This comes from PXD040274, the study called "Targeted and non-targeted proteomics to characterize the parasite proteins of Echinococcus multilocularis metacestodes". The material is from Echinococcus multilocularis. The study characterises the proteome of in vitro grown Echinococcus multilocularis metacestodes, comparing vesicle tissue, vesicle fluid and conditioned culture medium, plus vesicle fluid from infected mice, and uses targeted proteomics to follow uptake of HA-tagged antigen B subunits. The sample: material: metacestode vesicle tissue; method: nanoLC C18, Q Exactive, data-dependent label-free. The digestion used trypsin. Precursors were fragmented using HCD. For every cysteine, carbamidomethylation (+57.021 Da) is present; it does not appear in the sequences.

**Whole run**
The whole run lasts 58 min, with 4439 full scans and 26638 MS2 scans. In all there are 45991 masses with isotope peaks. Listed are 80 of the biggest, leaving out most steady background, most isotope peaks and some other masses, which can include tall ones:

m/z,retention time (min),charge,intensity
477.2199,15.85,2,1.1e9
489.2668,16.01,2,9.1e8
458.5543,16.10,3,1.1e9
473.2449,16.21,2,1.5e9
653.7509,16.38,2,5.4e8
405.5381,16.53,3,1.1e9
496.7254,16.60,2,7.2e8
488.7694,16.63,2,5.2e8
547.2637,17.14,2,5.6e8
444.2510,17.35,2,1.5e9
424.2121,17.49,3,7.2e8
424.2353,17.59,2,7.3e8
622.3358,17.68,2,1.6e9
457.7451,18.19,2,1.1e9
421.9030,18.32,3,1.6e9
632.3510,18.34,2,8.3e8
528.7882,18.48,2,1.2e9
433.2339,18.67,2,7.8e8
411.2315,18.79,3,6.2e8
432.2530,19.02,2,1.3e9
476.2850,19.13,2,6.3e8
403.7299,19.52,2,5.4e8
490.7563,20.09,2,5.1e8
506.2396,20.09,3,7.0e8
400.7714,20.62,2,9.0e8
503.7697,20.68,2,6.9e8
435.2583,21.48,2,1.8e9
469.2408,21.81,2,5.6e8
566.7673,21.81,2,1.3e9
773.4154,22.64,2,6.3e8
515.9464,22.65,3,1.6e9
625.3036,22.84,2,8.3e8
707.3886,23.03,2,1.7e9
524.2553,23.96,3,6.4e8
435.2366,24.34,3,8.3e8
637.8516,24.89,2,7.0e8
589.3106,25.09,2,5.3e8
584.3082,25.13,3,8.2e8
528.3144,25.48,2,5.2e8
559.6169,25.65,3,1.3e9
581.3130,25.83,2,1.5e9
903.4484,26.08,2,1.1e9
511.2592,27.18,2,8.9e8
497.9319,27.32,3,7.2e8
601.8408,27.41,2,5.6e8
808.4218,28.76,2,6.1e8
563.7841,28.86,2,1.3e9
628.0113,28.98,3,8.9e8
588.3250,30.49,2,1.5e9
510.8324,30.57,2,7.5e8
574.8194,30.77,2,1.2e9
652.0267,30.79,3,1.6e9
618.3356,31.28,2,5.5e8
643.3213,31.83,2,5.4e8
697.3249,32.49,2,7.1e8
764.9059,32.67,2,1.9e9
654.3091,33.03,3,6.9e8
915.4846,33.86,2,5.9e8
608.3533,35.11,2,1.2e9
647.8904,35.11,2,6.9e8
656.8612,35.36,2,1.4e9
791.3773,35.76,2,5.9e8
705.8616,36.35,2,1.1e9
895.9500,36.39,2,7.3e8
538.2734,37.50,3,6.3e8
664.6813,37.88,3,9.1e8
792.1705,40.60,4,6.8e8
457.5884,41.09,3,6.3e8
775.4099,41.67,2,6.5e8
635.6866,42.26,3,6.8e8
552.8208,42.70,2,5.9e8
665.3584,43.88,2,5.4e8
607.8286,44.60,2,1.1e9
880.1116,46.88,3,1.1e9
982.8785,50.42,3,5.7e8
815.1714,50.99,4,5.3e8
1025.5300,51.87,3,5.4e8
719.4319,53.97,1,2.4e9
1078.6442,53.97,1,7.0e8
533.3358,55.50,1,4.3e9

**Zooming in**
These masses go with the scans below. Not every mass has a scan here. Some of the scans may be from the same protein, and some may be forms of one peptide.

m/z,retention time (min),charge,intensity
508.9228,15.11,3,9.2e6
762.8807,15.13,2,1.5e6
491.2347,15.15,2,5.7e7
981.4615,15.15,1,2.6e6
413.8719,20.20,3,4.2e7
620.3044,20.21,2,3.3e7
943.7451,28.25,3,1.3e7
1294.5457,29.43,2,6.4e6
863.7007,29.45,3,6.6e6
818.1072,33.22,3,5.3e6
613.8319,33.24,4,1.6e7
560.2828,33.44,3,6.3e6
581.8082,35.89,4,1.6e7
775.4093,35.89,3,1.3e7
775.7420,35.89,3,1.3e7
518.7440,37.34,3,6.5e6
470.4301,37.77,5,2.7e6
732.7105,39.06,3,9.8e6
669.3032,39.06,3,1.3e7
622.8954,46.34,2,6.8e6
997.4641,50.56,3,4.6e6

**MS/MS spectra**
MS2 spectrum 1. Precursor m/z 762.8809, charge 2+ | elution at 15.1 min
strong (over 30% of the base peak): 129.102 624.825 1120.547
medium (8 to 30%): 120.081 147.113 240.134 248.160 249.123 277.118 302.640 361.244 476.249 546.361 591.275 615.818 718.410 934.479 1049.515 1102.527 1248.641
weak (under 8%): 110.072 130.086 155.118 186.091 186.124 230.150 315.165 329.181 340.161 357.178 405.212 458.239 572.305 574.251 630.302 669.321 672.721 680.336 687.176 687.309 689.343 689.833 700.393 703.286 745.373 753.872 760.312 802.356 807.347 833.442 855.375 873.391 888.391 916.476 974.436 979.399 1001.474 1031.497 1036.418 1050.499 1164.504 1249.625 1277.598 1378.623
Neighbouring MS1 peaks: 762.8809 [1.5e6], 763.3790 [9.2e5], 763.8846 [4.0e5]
Best hit: FEKADTDGDGKLTK
Conf.: 0.99
Source protein: Reticulocalbin-3 (EmuJ_000245300, A0A087W263)
Explained peaks: 129.102 y1-H2O; 624.825 y12++; 1120.547 y11; 1049.515 y10; 249.123 a2; 120.081 imm. F; 476.249 b4; 546.361 y5; 718.410 y7; 934.479 y9; 248.160 y2; 277.118 b2; 147.113 y1; 361.244 y3; 1248.641 y12; 591.275 b5; 615.818 y12-H2O++; 1102.527 y11-H2O; 458.239 b4-H2O; 833.442 y8; 753.872 prec-H2O++; 689.343 y13++; 807.347 b7; 130.086 y1-NH3; 979.399 b9; 680.336 y13-H2O++; 315.165 int KAD; 186.124 int GK; 405.212 b3; 1031.497 y10-H2O; 1164.504 b11; 689.833 b13++; 230.150 y2-H2O; 329.181 int EKA; 574.251 b5-NH3; 916.476 y9-H2O; 630.302 b12-H2O++; 1036.418 b10; 1277.598 b12; 700.393 y7-H2O

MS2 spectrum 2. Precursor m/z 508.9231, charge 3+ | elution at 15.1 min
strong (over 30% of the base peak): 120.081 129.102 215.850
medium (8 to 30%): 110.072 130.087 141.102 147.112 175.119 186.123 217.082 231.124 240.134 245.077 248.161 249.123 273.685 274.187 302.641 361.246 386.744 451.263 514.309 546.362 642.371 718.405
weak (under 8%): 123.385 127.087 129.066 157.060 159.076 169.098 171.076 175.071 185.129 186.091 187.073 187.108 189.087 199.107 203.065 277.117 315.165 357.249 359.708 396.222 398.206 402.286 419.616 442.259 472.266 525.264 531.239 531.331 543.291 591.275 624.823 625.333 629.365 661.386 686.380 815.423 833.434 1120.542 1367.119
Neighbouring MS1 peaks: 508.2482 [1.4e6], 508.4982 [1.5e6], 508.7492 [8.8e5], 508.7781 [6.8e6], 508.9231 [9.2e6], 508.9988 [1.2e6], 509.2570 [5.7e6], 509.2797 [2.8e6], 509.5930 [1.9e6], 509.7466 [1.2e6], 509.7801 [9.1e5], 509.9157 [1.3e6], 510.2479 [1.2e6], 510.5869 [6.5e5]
The same neutral mass as scan 1, in a different charge state and at about the same time. Recurring here: that scan's y1, y2, y3, y5, y7, y8, y11 and y12++.
Best hit: FEKADTDGDGKLTK
Conf.: 0.99
Source protein: Reticulocalbin-3 (EmuJ_000245300, A0A087W263)
Explained peaks: 120.081 imm. F; 129.102 y1-H2O; 249.123 a2; 147.112 y1; 546.362 y5; 130.087 y1-NH3; 718.405 y7; 248.161 y2; 361.246 y3; 273.685 y5++; 815.423 y8-H2O; 277.117 b2; 833.434 y8; 1120.542 y11; 624.823 y12++; 591.275 b5; 525.264 y10++; 315.165 int KAD; 661.386 y6; 359.708 y7++

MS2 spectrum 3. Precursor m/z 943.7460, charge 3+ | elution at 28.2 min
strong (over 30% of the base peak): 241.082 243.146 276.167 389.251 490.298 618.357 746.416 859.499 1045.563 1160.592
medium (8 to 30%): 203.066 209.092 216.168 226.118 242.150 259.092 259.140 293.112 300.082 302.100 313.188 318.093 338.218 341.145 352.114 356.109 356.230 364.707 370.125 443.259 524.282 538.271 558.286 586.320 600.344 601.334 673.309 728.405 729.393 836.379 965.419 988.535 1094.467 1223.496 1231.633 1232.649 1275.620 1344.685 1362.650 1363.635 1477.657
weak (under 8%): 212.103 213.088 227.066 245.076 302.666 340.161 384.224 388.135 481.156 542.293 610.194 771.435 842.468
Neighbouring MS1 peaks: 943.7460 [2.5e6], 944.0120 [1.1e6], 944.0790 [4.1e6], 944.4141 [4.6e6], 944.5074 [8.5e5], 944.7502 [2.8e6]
Best hit: NKISDDYEEEEDSDDGELQQTITR
Conf.: 0.99
Source protein: Reticulocalbin-3 (EmuJ_000245300, A0A087W263)
Explained peaks: 746.416 y6; 859.499 y7; 618.357 y5; 276.167 y2; 490.298 y4; 1045.563 y9; 1160.592 y10; 389.251 y3; 241.082 int EE-H2O; 243.146 b2; 356.230 b3; 729.393 y6-NH3; 226.118 b2-NH3; 259.092 int EE; 965.419 b8; 318.093 int SDD; 988.535 y8; 836.379 b7; 673.309 b6; 203.066 int SD; 601.334 y5-NH3; 1275.620 y11; 1094.467 b9; 242.150 int LQ; 558.286 b5; 259.140 y2-NH3; 443.259 b4; 1362.650 y12; 728.405 y6-H2O; 600.344 y5-H2O; 302.100 int DGE; 293.112 int YE; 1223.496 b10; 338.218 b3-H2O; 364.707 y6-H2O++; 370.125 int EEE-H2O; 300.082 int SDD-H2O; 245.076 int ED; 842.468 y7-NH3; 388.135 int EEE; 227.066 int ED-H2O; 481.156 int SDDY

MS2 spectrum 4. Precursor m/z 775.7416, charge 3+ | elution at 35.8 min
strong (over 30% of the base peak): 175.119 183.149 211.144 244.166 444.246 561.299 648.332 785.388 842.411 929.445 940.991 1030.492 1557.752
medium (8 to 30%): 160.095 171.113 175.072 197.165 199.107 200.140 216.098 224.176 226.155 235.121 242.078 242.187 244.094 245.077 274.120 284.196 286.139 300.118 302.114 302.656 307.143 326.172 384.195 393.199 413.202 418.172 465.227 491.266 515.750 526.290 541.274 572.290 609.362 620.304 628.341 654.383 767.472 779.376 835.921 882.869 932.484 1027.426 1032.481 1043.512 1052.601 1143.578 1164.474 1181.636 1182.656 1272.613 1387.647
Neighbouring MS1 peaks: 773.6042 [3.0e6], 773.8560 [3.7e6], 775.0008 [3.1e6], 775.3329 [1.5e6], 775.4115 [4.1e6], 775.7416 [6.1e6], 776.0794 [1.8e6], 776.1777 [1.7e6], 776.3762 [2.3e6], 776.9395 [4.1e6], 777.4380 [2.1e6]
Best hit: KLSDPLIGLDELTSGHSPSTTR isolated at M+1
Conf.: 0.99
Source protein: Reticulocalbin-3 (EmuJ_000245300, A0A087W263)
Explained peaks: 561.299 y5; 444.246 b4; 648.332 y6; 1030.492 y10; 929.445 y9; 842.411 y8; 940.991 y18++; 211.144 int PL; 1557.752 y15; 183.149 int PL-CO; 175.119 y1; 785.388 y7; 779.376 y15++; 1387.647 y13; 767.472 b7; 1143.578 y11; 835.921 y16++; 171.113 int IG; 1181.636 b11; 413.202 int LSDP; 242.187 b2; 1272.613 y12; 1052.601 b10; 654.383 b6; 326.172 int DPL; 286.139 int GLD; 284.196 int LIG; 245.077 int DE; 932.484 y18-NH3++; 300.118 int SDP; 609.362 int PLIGLD; 224.176 b2-H2O; 515.750 y10++; 393.199 y7++; 465.227 y9++; 572.290 y11++; 384.195 y7-H2O++

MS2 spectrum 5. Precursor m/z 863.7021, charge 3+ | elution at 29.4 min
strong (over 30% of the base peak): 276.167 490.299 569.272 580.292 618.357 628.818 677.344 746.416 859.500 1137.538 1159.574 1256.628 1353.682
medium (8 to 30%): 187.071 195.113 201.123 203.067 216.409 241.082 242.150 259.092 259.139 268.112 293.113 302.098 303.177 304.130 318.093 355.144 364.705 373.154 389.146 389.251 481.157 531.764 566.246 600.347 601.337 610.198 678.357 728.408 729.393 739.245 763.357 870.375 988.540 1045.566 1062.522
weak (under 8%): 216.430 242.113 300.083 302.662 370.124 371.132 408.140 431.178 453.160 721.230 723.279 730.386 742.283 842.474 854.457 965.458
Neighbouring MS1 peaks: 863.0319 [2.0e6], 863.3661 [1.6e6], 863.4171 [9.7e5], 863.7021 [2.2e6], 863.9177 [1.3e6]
Best hit: ISDDYEEEEDSDDGELQQTITR isolated at M+2
Conf.: 0.99
Source protein: Reticulocalbin-3 (EmuJ_000245300, A0A087W263)
Explained peaks: 746.416 y6; 618.357 y5; 859.500 y7; 490.299 y4; 276.167 y2; 318.093 int SDD; 389.251 y3; 729.393 y6-NH3; 1045.566 y9; 201.123 b2; 988.540 y8; 481.157 int SDDY; 601.337 y5-NH3; 600.347 y5-H2O; 364.705 y6-H2O++; 728.408 y6-H2O; 259.139 y2-NH3; 302.098 int DGE; 431.178 b4; 842.474 y7-NH3; 300.083 int SDD-H2O; 408.140 int DYE; 723.279 b6

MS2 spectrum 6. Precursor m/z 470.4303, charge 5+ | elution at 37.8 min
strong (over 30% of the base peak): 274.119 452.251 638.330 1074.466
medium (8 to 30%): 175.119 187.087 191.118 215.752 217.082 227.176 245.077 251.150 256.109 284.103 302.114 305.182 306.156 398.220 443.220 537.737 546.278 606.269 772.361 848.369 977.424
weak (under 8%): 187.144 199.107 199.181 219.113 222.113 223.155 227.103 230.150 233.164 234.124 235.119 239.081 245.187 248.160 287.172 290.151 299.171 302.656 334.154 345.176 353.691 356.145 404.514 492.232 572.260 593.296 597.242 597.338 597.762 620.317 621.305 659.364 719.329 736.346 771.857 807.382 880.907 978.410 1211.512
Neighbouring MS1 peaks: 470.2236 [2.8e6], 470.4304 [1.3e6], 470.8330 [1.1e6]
Best hit: LTKDEFAAFLHPEEFEHMR isolated at M+1
Conf.: 0.99
Source protein: Reticulocalbin-3 (EmuJ_000245300, A0A087W263)
Explained peaks: 1074.466 y8; 537.737 y8++; 443.220 y3; 175.119 y1; 306.156 y2; 848.369 y6; 606.269 y9++; 398.220 int FLH; 977.424 y7; 772.361 y12++ isotope; 719.329 y5; 572.260 y4; 771.857 y12++; 597.762 y9-NH3++; 736.346 y11++; 222.113 y3++; 290.151 int FAA; 807.382 y13++; 404.514 y9+++; 356.145 int PEE; 1211.512 y9; 880.907 y14++; 345.176 int TKD; 187.144 a2

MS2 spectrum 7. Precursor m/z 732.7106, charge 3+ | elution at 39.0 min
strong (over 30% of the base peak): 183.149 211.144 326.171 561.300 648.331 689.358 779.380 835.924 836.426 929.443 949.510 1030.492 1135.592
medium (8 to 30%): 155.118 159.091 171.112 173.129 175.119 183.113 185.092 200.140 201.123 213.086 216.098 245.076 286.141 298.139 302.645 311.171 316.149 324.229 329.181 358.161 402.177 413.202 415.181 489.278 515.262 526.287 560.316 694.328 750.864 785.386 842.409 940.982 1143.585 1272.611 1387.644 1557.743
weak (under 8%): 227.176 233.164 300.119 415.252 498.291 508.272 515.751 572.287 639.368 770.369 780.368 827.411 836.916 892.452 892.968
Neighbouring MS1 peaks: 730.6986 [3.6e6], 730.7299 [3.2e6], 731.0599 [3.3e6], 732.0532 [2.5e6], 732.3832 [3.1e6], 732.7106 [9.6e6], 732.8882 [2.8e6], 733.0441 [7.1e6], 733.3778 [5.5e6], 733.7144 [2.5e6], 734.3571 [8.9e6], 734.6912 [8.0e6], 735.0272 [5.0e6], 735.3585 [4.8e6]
Best hit: LSDPLIGLDELTSGHSPSTTR
Conf.: 0.99
Source protein: Reticulocalbin-3 (EmuJ_000245300, A0A087W263)
Explained peaks: 183.149 int PL-CO; 211.144 int PL; 1030.492 y10; 779.380 y15++; 561.300 y5; 648.331 y6; 929.443 y9; 835.924 y16++; 326.171 int DPL; 842.409 y8; 175.119 y1; 201.123 b2; 173.129 a2; 785.386 y7; 413.202 b4; 324.229 int PLI; 183.113 b2-H2O; 298.139 b3-H2O; 526.287 b5; 1143.585 y11; 1387.644 y13; 213.086 int DP; 286.141 int GLD; 1557.743 y15; 694.328 y13++; 415.181 int GLDE; 940.982 y18++; 245.076 int DE; 316.149 b3; 1272.611 y12; 171.112 int IG; 185.092 int SP; 358.161 int LDE; 750.864 y14++; 770.369 y15-H2O++; 515.751 y10++; 827.411 y16-NH3++; 498.291 a5; 572.287 y11++; 227.176 int LI; 300.119 int SDP; 892.452 y17++; 508.272 b5-H2O; 639.368 b6

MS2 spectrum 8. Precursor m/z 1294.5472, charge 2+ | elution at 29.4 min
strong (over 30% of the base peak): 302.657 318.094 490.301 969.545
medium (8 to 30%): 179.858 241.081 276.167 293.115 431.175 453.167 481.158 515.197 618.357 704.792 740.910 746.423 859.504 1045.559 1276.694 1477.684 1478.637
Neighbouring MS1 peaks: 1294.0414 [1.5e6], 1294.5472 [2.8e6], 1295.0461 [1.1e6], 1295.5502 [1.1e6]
Best hit: ISDDYEEEEDSDDGELQQTITR isolated at M+1
Conf.: 0.90
Source protein: Reticulocalbin-3 (EmuJ_000245300, A0A087W263)
Explained peaks: 318.094 int SDD; 490.301 y4; 746.423 y6; 1045.559 y9; 859.504 y7; 276.167 y2; 618.357 y5; 481.158 int SDDY; 1477.684 y13; 431.175 b4

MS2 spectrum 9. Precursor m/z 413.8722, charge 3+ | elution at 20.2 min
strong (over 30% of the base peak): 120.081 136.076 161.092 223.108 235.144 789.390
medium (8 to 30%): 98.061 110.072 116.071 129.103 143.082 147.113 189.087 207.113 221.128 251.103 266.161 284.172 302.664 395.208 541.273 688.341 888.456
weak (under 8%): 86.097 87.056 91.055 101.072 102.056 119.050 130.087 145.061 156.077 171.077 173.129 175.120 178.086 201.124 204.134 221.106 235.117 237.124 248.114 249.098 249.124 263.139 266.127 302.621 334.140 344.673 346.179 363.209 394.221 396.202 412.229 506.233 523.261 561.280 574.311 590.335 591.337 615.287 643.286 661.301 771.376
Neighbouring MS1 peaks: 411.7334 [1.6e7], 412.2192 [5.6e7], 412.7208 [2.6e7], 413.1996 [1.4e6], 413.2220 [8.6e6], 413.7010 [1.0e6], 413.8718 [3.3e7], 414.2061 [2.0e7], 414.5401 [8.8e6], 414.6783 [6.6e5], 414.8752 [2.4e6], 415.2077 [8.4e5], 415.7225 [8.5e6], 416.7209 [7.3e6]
Best hit: TSYVTFEQHK
Conf.: 0.99
Source protein: Reticulocalbin-3 (EmuJ_000245300, A0A087W263)
Explained peaks: 136.076 imm. Y; 223.108 int SY-CO; 120.081 imm. F; 235.144 int YV-CO; 789.390 y6; 161.092 a2; 110.072 imm. H; 251.103 int SY; 284.172 y2; 688.341 y5; 266.161 y2-H2O; 395.208 y3-NH3; 129.103 y1-H2O; 541.273 y4; 189.087 b2; 221.128 int TF-CO; 147.113 y1; 888.456 y7; 173.129 int VT-CO; 394.221 y3-H2O; 334.140 b3-H2O; 344.673 y5++; 523.261 y4-H2O; 263.139 int YV; 201.124 int VT; 130.087 y1-NH3; 771.376 y6-H2O; 101.072 imm. Q; 249.124 int TF; 412.229 y3; 266.127 int QH; 171.077 b2-H2O; 102.056 imm. E

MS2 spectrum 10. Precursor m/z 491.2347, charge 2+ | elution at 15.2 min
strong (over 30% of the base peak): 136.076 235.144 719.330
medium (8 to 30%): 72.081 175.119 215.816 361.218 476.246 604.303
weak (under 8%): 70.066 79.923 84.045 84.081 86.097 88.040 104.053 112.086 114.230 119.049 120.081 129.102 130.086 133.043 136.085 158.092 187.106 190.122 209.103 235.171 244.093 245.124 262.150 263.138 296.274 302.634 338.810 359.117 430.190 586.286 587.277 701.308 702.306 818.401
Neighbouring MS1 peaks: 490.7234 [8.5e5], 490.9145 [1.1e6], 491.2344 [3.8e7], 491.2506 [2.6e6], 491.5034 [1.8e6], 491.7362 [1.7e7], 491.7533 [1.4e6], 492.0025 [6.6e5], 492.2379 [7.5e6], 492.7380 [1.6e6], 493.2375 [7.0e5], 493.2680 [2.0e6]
Best hit: YVDQDVSR
Conf.: 0.99
Source protein: Reticulocalbin-3 (EmuJ_000245300, A0A087W263)
Explained peaks: 136.076 imm. Y; 235.144 a2; 719.330 y6; 361.218 y3; 604.303 y5; 72.081 imm. V; 175.119 y1; 476.246 y4; 263.138 b2; 359.117 int DQD; 818.401 y7; 587.277 y5-NH3; 262.150 y2; 244.093 int DQ; 702.306 b6-H2O; 112.086 imm. R-NH3; 88.040 imm. D; 158.092 y1-NH3; 84.045 imm. Q-NH3; 187.106 int VS; 430.190 int QDVS

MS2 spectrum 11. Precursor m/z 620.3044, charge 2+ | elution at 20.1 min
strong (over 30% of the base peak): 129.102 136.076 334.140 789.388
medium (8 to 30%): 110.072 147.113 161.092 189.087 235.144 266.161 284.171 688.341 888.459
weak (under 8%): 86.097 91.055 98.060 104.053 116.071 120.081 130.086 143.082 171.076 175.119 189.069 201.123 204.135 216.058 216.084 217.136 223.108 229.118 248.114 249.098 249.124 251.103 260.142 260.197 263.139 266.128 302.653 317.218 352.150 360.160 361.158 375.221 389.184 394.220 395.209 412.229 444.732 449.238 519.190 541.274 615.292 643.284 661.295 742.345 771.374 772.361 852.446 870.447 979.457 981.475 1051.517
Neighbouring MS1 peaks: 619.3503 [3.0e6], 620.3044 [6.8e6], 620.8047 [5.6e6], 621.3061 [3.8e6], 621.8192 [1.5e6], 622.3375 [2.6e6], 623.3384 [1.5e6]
Same neutral mass as scan 9, in a different charge state and at about the same time. Shared peaks include that scan's b2, y1, y2, y3, y4, y5, y6 and y7.
Best hit: TSYVTFEQHK
Conf.: 0.99
Source protein: Reticulocalbin-3 (EmuJ_000245300, A0A087W263)
Explained peaks: 136.076 imm. Y; 129.102 y1-H2O; 789.388 y6; 334.140 b3-H2O; 235.144 int YV-CO; 284.171 y2; 888.459 y7; 161.092 a2; 688.341 y5; 189.087 b2; 147.113 y1; 110.072 imm. H; 266.161 y2-H2O; 541.274 y4; 223.108 int SY-CO; 352.150 b3; 201.123 int VT; 130.086 y1-NH3; 263.139 int YV; 251.103 int SY; 412.229 y3; 394.220 y3-H2O; 171.076 b2-H2O; 771.374 y6-H2O; 772.361 y6-NH3; 1051.517 y8; 120.081 imm. F; 249.124 int TF; 444.732 y7++; 870.447 y7-H2O

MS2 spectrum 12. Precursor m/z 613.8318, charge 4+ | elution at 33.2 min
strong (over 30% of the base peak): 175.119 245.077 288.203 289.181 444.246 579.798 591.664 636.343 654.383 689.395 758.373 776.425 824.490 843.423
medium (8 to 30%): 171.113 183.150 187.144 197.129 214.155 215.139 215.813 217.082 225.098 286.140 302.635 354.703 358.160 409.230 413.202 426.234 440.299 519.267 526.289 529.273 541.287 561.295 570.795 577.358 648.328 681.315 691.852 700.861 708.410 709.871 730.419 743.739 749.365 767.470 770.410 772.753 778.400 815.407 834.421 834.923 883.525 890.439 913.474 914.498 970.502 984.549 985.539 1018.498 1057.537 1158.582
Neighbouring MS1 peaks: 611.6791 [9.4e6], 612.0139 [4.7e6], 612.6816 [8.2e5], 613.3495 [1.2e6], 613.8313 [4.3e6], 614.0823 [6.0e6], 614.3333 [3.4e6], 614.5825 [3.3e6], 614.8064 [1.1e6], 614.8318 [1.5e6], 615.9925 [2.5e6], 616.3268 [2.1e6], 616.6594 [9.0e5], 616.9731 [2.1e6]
Best hit: KLSDPLIGLDELTSGHSPSTTRK
Conf.: 0.99
Source protein: Reticulocalbin-3 (EmuJ_000245300, A0A087W263)
Explained peaks: 654.383 b6; 689.395 y6; 776.425 y7; 579.798 y11++; 843.423 y16++; 758.373 y14++; 824.490 b8; 444.246 b4; 245.077 int DE; 636.343 y12++; 1158.582 y11; 767.470 b7; 171.113 int IG; 1057.537 y10; 700.861 y13++; 970.502 y9; 225.098 int HS; 529.273 y10++; 834.923 y16-NH3++; 286.140 int GLD; 570.795 y11-H2O++; 770.410 b15++; 691.852 y13-H2O++; 215.139 int LT; 749.365 y14-H2O++; 913.474 y8; 197.129 int LT-H2O; 834.421 y16-H2O++; 426.234 b4-H2O; 217.082 int DE-CO; 413.202 int LSDP; 187.144 int LT-CO; 358.160 int LDE

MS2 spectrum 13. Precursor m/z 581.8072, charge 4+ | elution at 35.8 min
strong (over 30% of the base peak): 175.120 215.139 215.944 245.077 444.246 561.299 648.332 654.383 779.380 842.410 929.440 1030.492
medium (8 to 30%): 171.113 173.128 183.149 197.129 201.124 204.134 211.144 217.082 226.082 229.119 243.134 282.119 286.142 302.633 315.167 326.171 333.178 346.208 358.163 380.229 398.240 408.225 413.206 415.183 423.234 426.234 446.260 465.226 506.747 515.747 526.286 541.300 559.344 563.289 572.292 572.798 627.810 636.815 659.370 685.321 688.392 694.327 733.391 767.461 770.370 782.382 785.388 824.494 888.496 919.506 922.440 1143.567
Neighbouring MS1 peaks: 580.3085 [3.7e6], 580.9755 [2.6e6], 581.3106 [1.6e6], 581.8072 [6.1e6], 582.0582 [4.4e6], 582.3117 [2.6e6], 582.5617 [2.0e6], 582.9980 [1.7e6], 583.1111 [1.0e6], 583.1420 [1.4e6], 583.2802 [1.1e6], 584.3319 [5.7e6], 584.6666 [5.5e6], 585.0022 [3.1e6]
Compared with scan 7, this peptide measures about 128.09 Da heavier. Shared peaks include scan 7's y8, y9, y10, y10++, y11, y11++, y13++ and y15++. Moved by the same mass: that scan's b3 to 444.246 (b4 here), b4 to 541.300 (b5 here), b5 to 654.383 (b6 here), b6 to 767.461 (b7 here).
Best hit: KLSDPLIGLDELTSGHSPSTTR
Conf.: 0.99
Source protein: Reticulocalbin-3 (EmuJ_000245300, A0A087W263)
Explained peaks: 654.383 b6; 561.299 y5; 648.332 y6; 929.440 y9; 1030.492 y10; 444.246 b4; 245.077 int DE; 842.410 y8; 175.120 y1; 215.139 int LT; 779.380 y15++; 515.747 y10++; 824.494 b8; 694.327 y13++; 171.113 int IG; 785.388 y7; 286.142 int GLD; 541.300 b5; 243.134 int EL; 358.163 int LDE; 173.128 int LS-CO; 563.289 y11-H2O++; 211.144 int PL; 413.206 int LSDP; 201.124 int LS; 733.391 b14-NH3++; 326.171 int DPL; 506.747 y10-H2O++; 767.461 b7; 183.149 int PL-CO; 217.082 int DE-CO; 426.234 b4-H2O; 465.226 y9++; 627.810 y12-H2O++; 572.292 y11++; 229.119 int LD; 636.815 y12++; 770.370 y15-H2O++; 1143.567 y11; 415.183 int GLDE; 685.321 y13-H2O++; 282.119 int SGH; 197.129 int LT-H2O

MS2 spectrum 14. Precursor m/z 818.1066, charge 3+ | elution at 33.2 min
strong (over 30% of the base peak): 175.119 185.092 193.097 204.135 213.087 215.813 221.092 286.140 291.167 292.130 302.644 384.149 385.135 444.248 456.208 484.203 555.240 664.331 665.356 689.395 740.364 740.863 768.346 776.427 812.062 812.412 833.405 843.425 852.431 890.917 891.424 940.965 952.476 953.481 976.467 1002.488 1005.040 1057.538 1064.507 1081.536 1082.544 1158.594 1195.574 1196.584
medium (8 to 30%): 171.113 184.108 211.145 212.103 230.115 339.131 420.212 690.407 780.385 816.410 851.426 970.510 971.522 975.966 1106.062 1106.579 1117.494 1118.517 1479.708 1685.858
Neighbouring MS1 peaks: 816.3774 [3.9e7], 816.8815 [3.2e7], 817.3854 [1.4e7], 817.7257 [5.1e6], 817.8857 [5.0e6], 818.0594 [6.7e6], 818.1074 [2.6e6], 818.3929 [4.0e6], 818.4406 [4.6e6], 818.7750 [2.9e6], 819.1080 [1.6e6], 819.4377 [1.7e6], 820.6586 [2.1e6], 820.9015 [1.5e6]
The same neutral mass as scan 12, in a different charge state and at about the same time. Shared peaks include that scan's b4, y6, y7, y9, y10, y11 and y16++.
Best hit: KLSDPLIGLDELTSGHSPSTTRK
Conf.: 0.90
Source protein: Reticulocalbin-3 (EmuJ_000245300, A0A087W263)
Explained peaks: 1005.040 y19++; 689.395 y6; 444.248 b4; 953.481 y9-NH3; 776.427 y7; 1158.594 y11; 843.425 y16++; 1057.538 y10; 286.140 int GLD; 1106.062 y21++; 1685.858 y16; 970.510 y9

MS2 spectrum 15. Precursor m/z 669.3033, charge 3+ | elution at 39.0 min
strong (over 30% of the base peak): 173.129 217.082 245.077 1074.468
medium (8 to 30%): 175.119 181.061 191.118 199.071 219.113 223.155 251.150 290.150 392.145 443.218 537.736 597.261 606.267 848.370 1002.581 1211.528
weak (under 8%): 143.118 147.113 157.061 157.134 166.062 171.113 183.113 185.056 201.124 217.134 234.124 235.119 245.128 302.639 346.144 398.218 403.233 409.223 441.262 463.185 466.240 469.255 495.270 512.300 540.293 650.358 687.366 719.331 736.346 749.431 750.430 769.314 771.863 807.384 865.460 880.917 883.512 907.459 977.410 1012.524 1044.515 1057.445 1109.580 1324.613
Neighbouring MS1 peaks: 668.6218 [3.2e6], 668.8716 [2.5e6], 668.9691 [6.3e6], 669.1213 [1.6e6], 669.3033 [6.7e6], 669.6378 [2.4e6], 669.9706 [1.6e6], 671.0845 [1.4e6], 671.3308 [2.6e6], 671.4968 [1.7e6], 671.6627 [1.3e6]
Best hit: DEFAAFLHPEEFEHMR isolated at M+1
Conf.: 0.99
Source protein: Reticulocalbin-3 (EmuJ_000245300, A0A087W263)
Explained peaks: 1074.468 y8; 217.082 a2; 245.077 b2; 219.113 int FA; 290.150 int FAA; 191.118 int FA-CO; 1211.528 y9; 606.267 y9++; 597.261 y9-H2O++; 251.150 int LH; 175.119 y1; 443.218 y3; 537.736 y8++; 392.145 b3; 848.370 y6; 223.155 int LH-CO; 398.218 int FLH; 719.331 y5; 771.863 y12++; 977.410 y7; 235.119 int HP; 807.384 y13++; 469.255 int AFLH; 1057.445 y8-NH3; 403.233 int AAFL; 495.270 int FLHP; 880.917 y14++; 769.314 int PEEFEH; 736.346 y11++; 1324.613 y10; 463.185 b4

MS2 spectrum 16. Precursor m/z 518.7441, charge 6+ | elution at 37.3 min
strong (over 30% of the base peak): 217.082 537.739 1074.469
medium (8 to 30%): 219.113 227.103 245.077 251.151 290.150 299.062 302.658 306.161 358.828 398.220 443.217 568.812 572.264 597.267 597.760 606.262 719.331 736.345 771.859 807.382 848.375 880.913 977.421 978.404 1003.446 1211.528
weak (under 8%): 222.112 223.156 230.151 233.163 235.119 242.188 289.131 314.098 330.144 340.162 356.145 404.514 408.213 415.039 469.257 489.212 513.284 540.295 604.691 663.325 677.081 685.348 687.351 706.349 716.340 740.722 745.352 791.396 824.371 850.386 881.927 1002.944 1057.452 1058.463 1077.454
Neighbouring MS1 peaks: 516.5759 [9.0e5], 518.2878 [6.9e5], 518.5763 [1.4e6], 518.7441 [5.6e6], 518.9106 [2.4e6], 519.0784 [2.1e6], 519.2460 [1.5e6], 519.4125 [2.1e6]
Best hit: ADTDGDGKLTKDEFAAFLHPEEFEHMR isolated at M+1
Conf.: 0.99
Source protein: Reticulocalbin-3 (EmuJ_000245300, A0A087W263)
Explained peaks: 1074.469 y8; 537.739 y8++; 217.082 int DT; 848.375 y6; 443.217 y3; 606.262 y9++; 977.421 y7; 306.161 y2; 807.382 y13++; 719.331 y5; 771.859 y12++; 597.267 y9-H2O++; 251.151 int LH; 290.150 int FAA; 1211.528 y9; 398.220 int FLH; 245.077 int DE; 227.103 int PE; 219.113 int FA; 597.760 y9-NH3++; 358.828 y8+++; 880.913 y14++; 736.345 y11++; 572.264 y4; 1003.446 y16++ isotope; 356.145 int PEE; 230.151 int TK; 222.112 y3++; 1002.944 y16++; 489.212 y7++; 223.156 int LH-CO; 1058.463 y8-NH3 isotope; 404.514 y9+++; 1057.452 y8-NH3; 235.119 int HP; 289.131 y2-NH3; 469.257 int AFLH; 242.188 int KL; 745.352 y18+++

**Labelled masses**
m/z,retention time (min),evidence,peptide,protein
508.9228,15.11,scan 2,FEKADTDGDGKLTK,Reticulocalbin-3 (A0A087W263)
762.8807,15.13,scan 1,FEKADTDGDGKLTK,Reticulocalbin-3 (A0A087W263)
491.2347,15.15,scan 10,YVDQDVSR,Reticulocalbin-3 (A0A087W263)
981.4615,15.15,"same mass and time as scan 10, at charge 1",YVDQDVSR,Reticulocalbin-3 (A0A087W263)
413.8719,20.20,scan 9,TSYVTFEQHK,Reticulocalbin-3 (A0A087W263)
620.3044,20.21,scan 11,TSYVTFEQHK,Reticulocalbin-3 (A0A087W263)
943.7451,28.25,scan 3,NKISDDYEEEEDSDDGELQQTITR,Reticulocalbin-3 (A0A087W263)
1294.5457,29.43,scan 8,ISDDYEEEEDSDDGELQQTITR isolated at M+1,Reticulocalbin-3 (A0A087W263)
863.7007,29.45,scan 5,ISDDYEEEEDSDDGELQQTITR isolated at M+2,Reticulocalbin-3 (A0A087W263)
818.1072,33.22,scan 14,KLSDPLIGLDELTSGHSPSTTRK,Reticulocalbin-3 (A0A087W263)
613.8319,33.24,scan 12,KLSDPLIGLDELTSGHSPSTTRK,Reticulocalbin-3 (A0A087W263)
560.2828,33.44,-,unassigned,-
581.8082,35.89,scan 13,KLSDPLIGLDELTSGHSPSTTR,Reticulocalbin-3 (A0A087W263)
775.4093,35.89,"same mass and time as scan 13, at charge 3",KLSDPLIGLDELTSGHSPSTTR,Reticulocalbin-3 (A0A087W263)
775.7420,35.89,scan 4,KLSDPLIGLDELTSGHSPSTTR isolated at M+1,Reticulocalbin-3 (A0A087W263)
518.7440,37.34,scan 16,ADTDGDGKLTKDEFAAFLHPEEFEHMR isolated at M+1,Reticulocalbin-3 (A0A087W263)
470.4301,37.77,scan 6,LTKDEFAAFLHPEEFEHMR isolated at M+1,Reticulocalbin-3 (A0A087W263)
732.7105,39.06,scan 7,LSDPLIGLDELTSGHSPSTTR,Reticulocalbin-3 (A0A087W263)
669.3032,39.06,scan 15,DEFAAFLHPEEFEHMR isolated at M+1,Reticulocalbin-3 (A0A087W263)
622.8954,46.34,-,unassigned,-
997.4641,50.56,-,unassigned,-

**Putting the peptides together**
- Scans 1, 2, 3, 4, 5, 6, 7, 8, 9, 10, 11, 12, 13, 14, 15 and 16: 11 peptides of Reticulocalbin-3 (EmuJ_000245300, A0A087W263). These scans cover residues 44-66, 78-85, 96-129 and 134-163 of its 288 residues.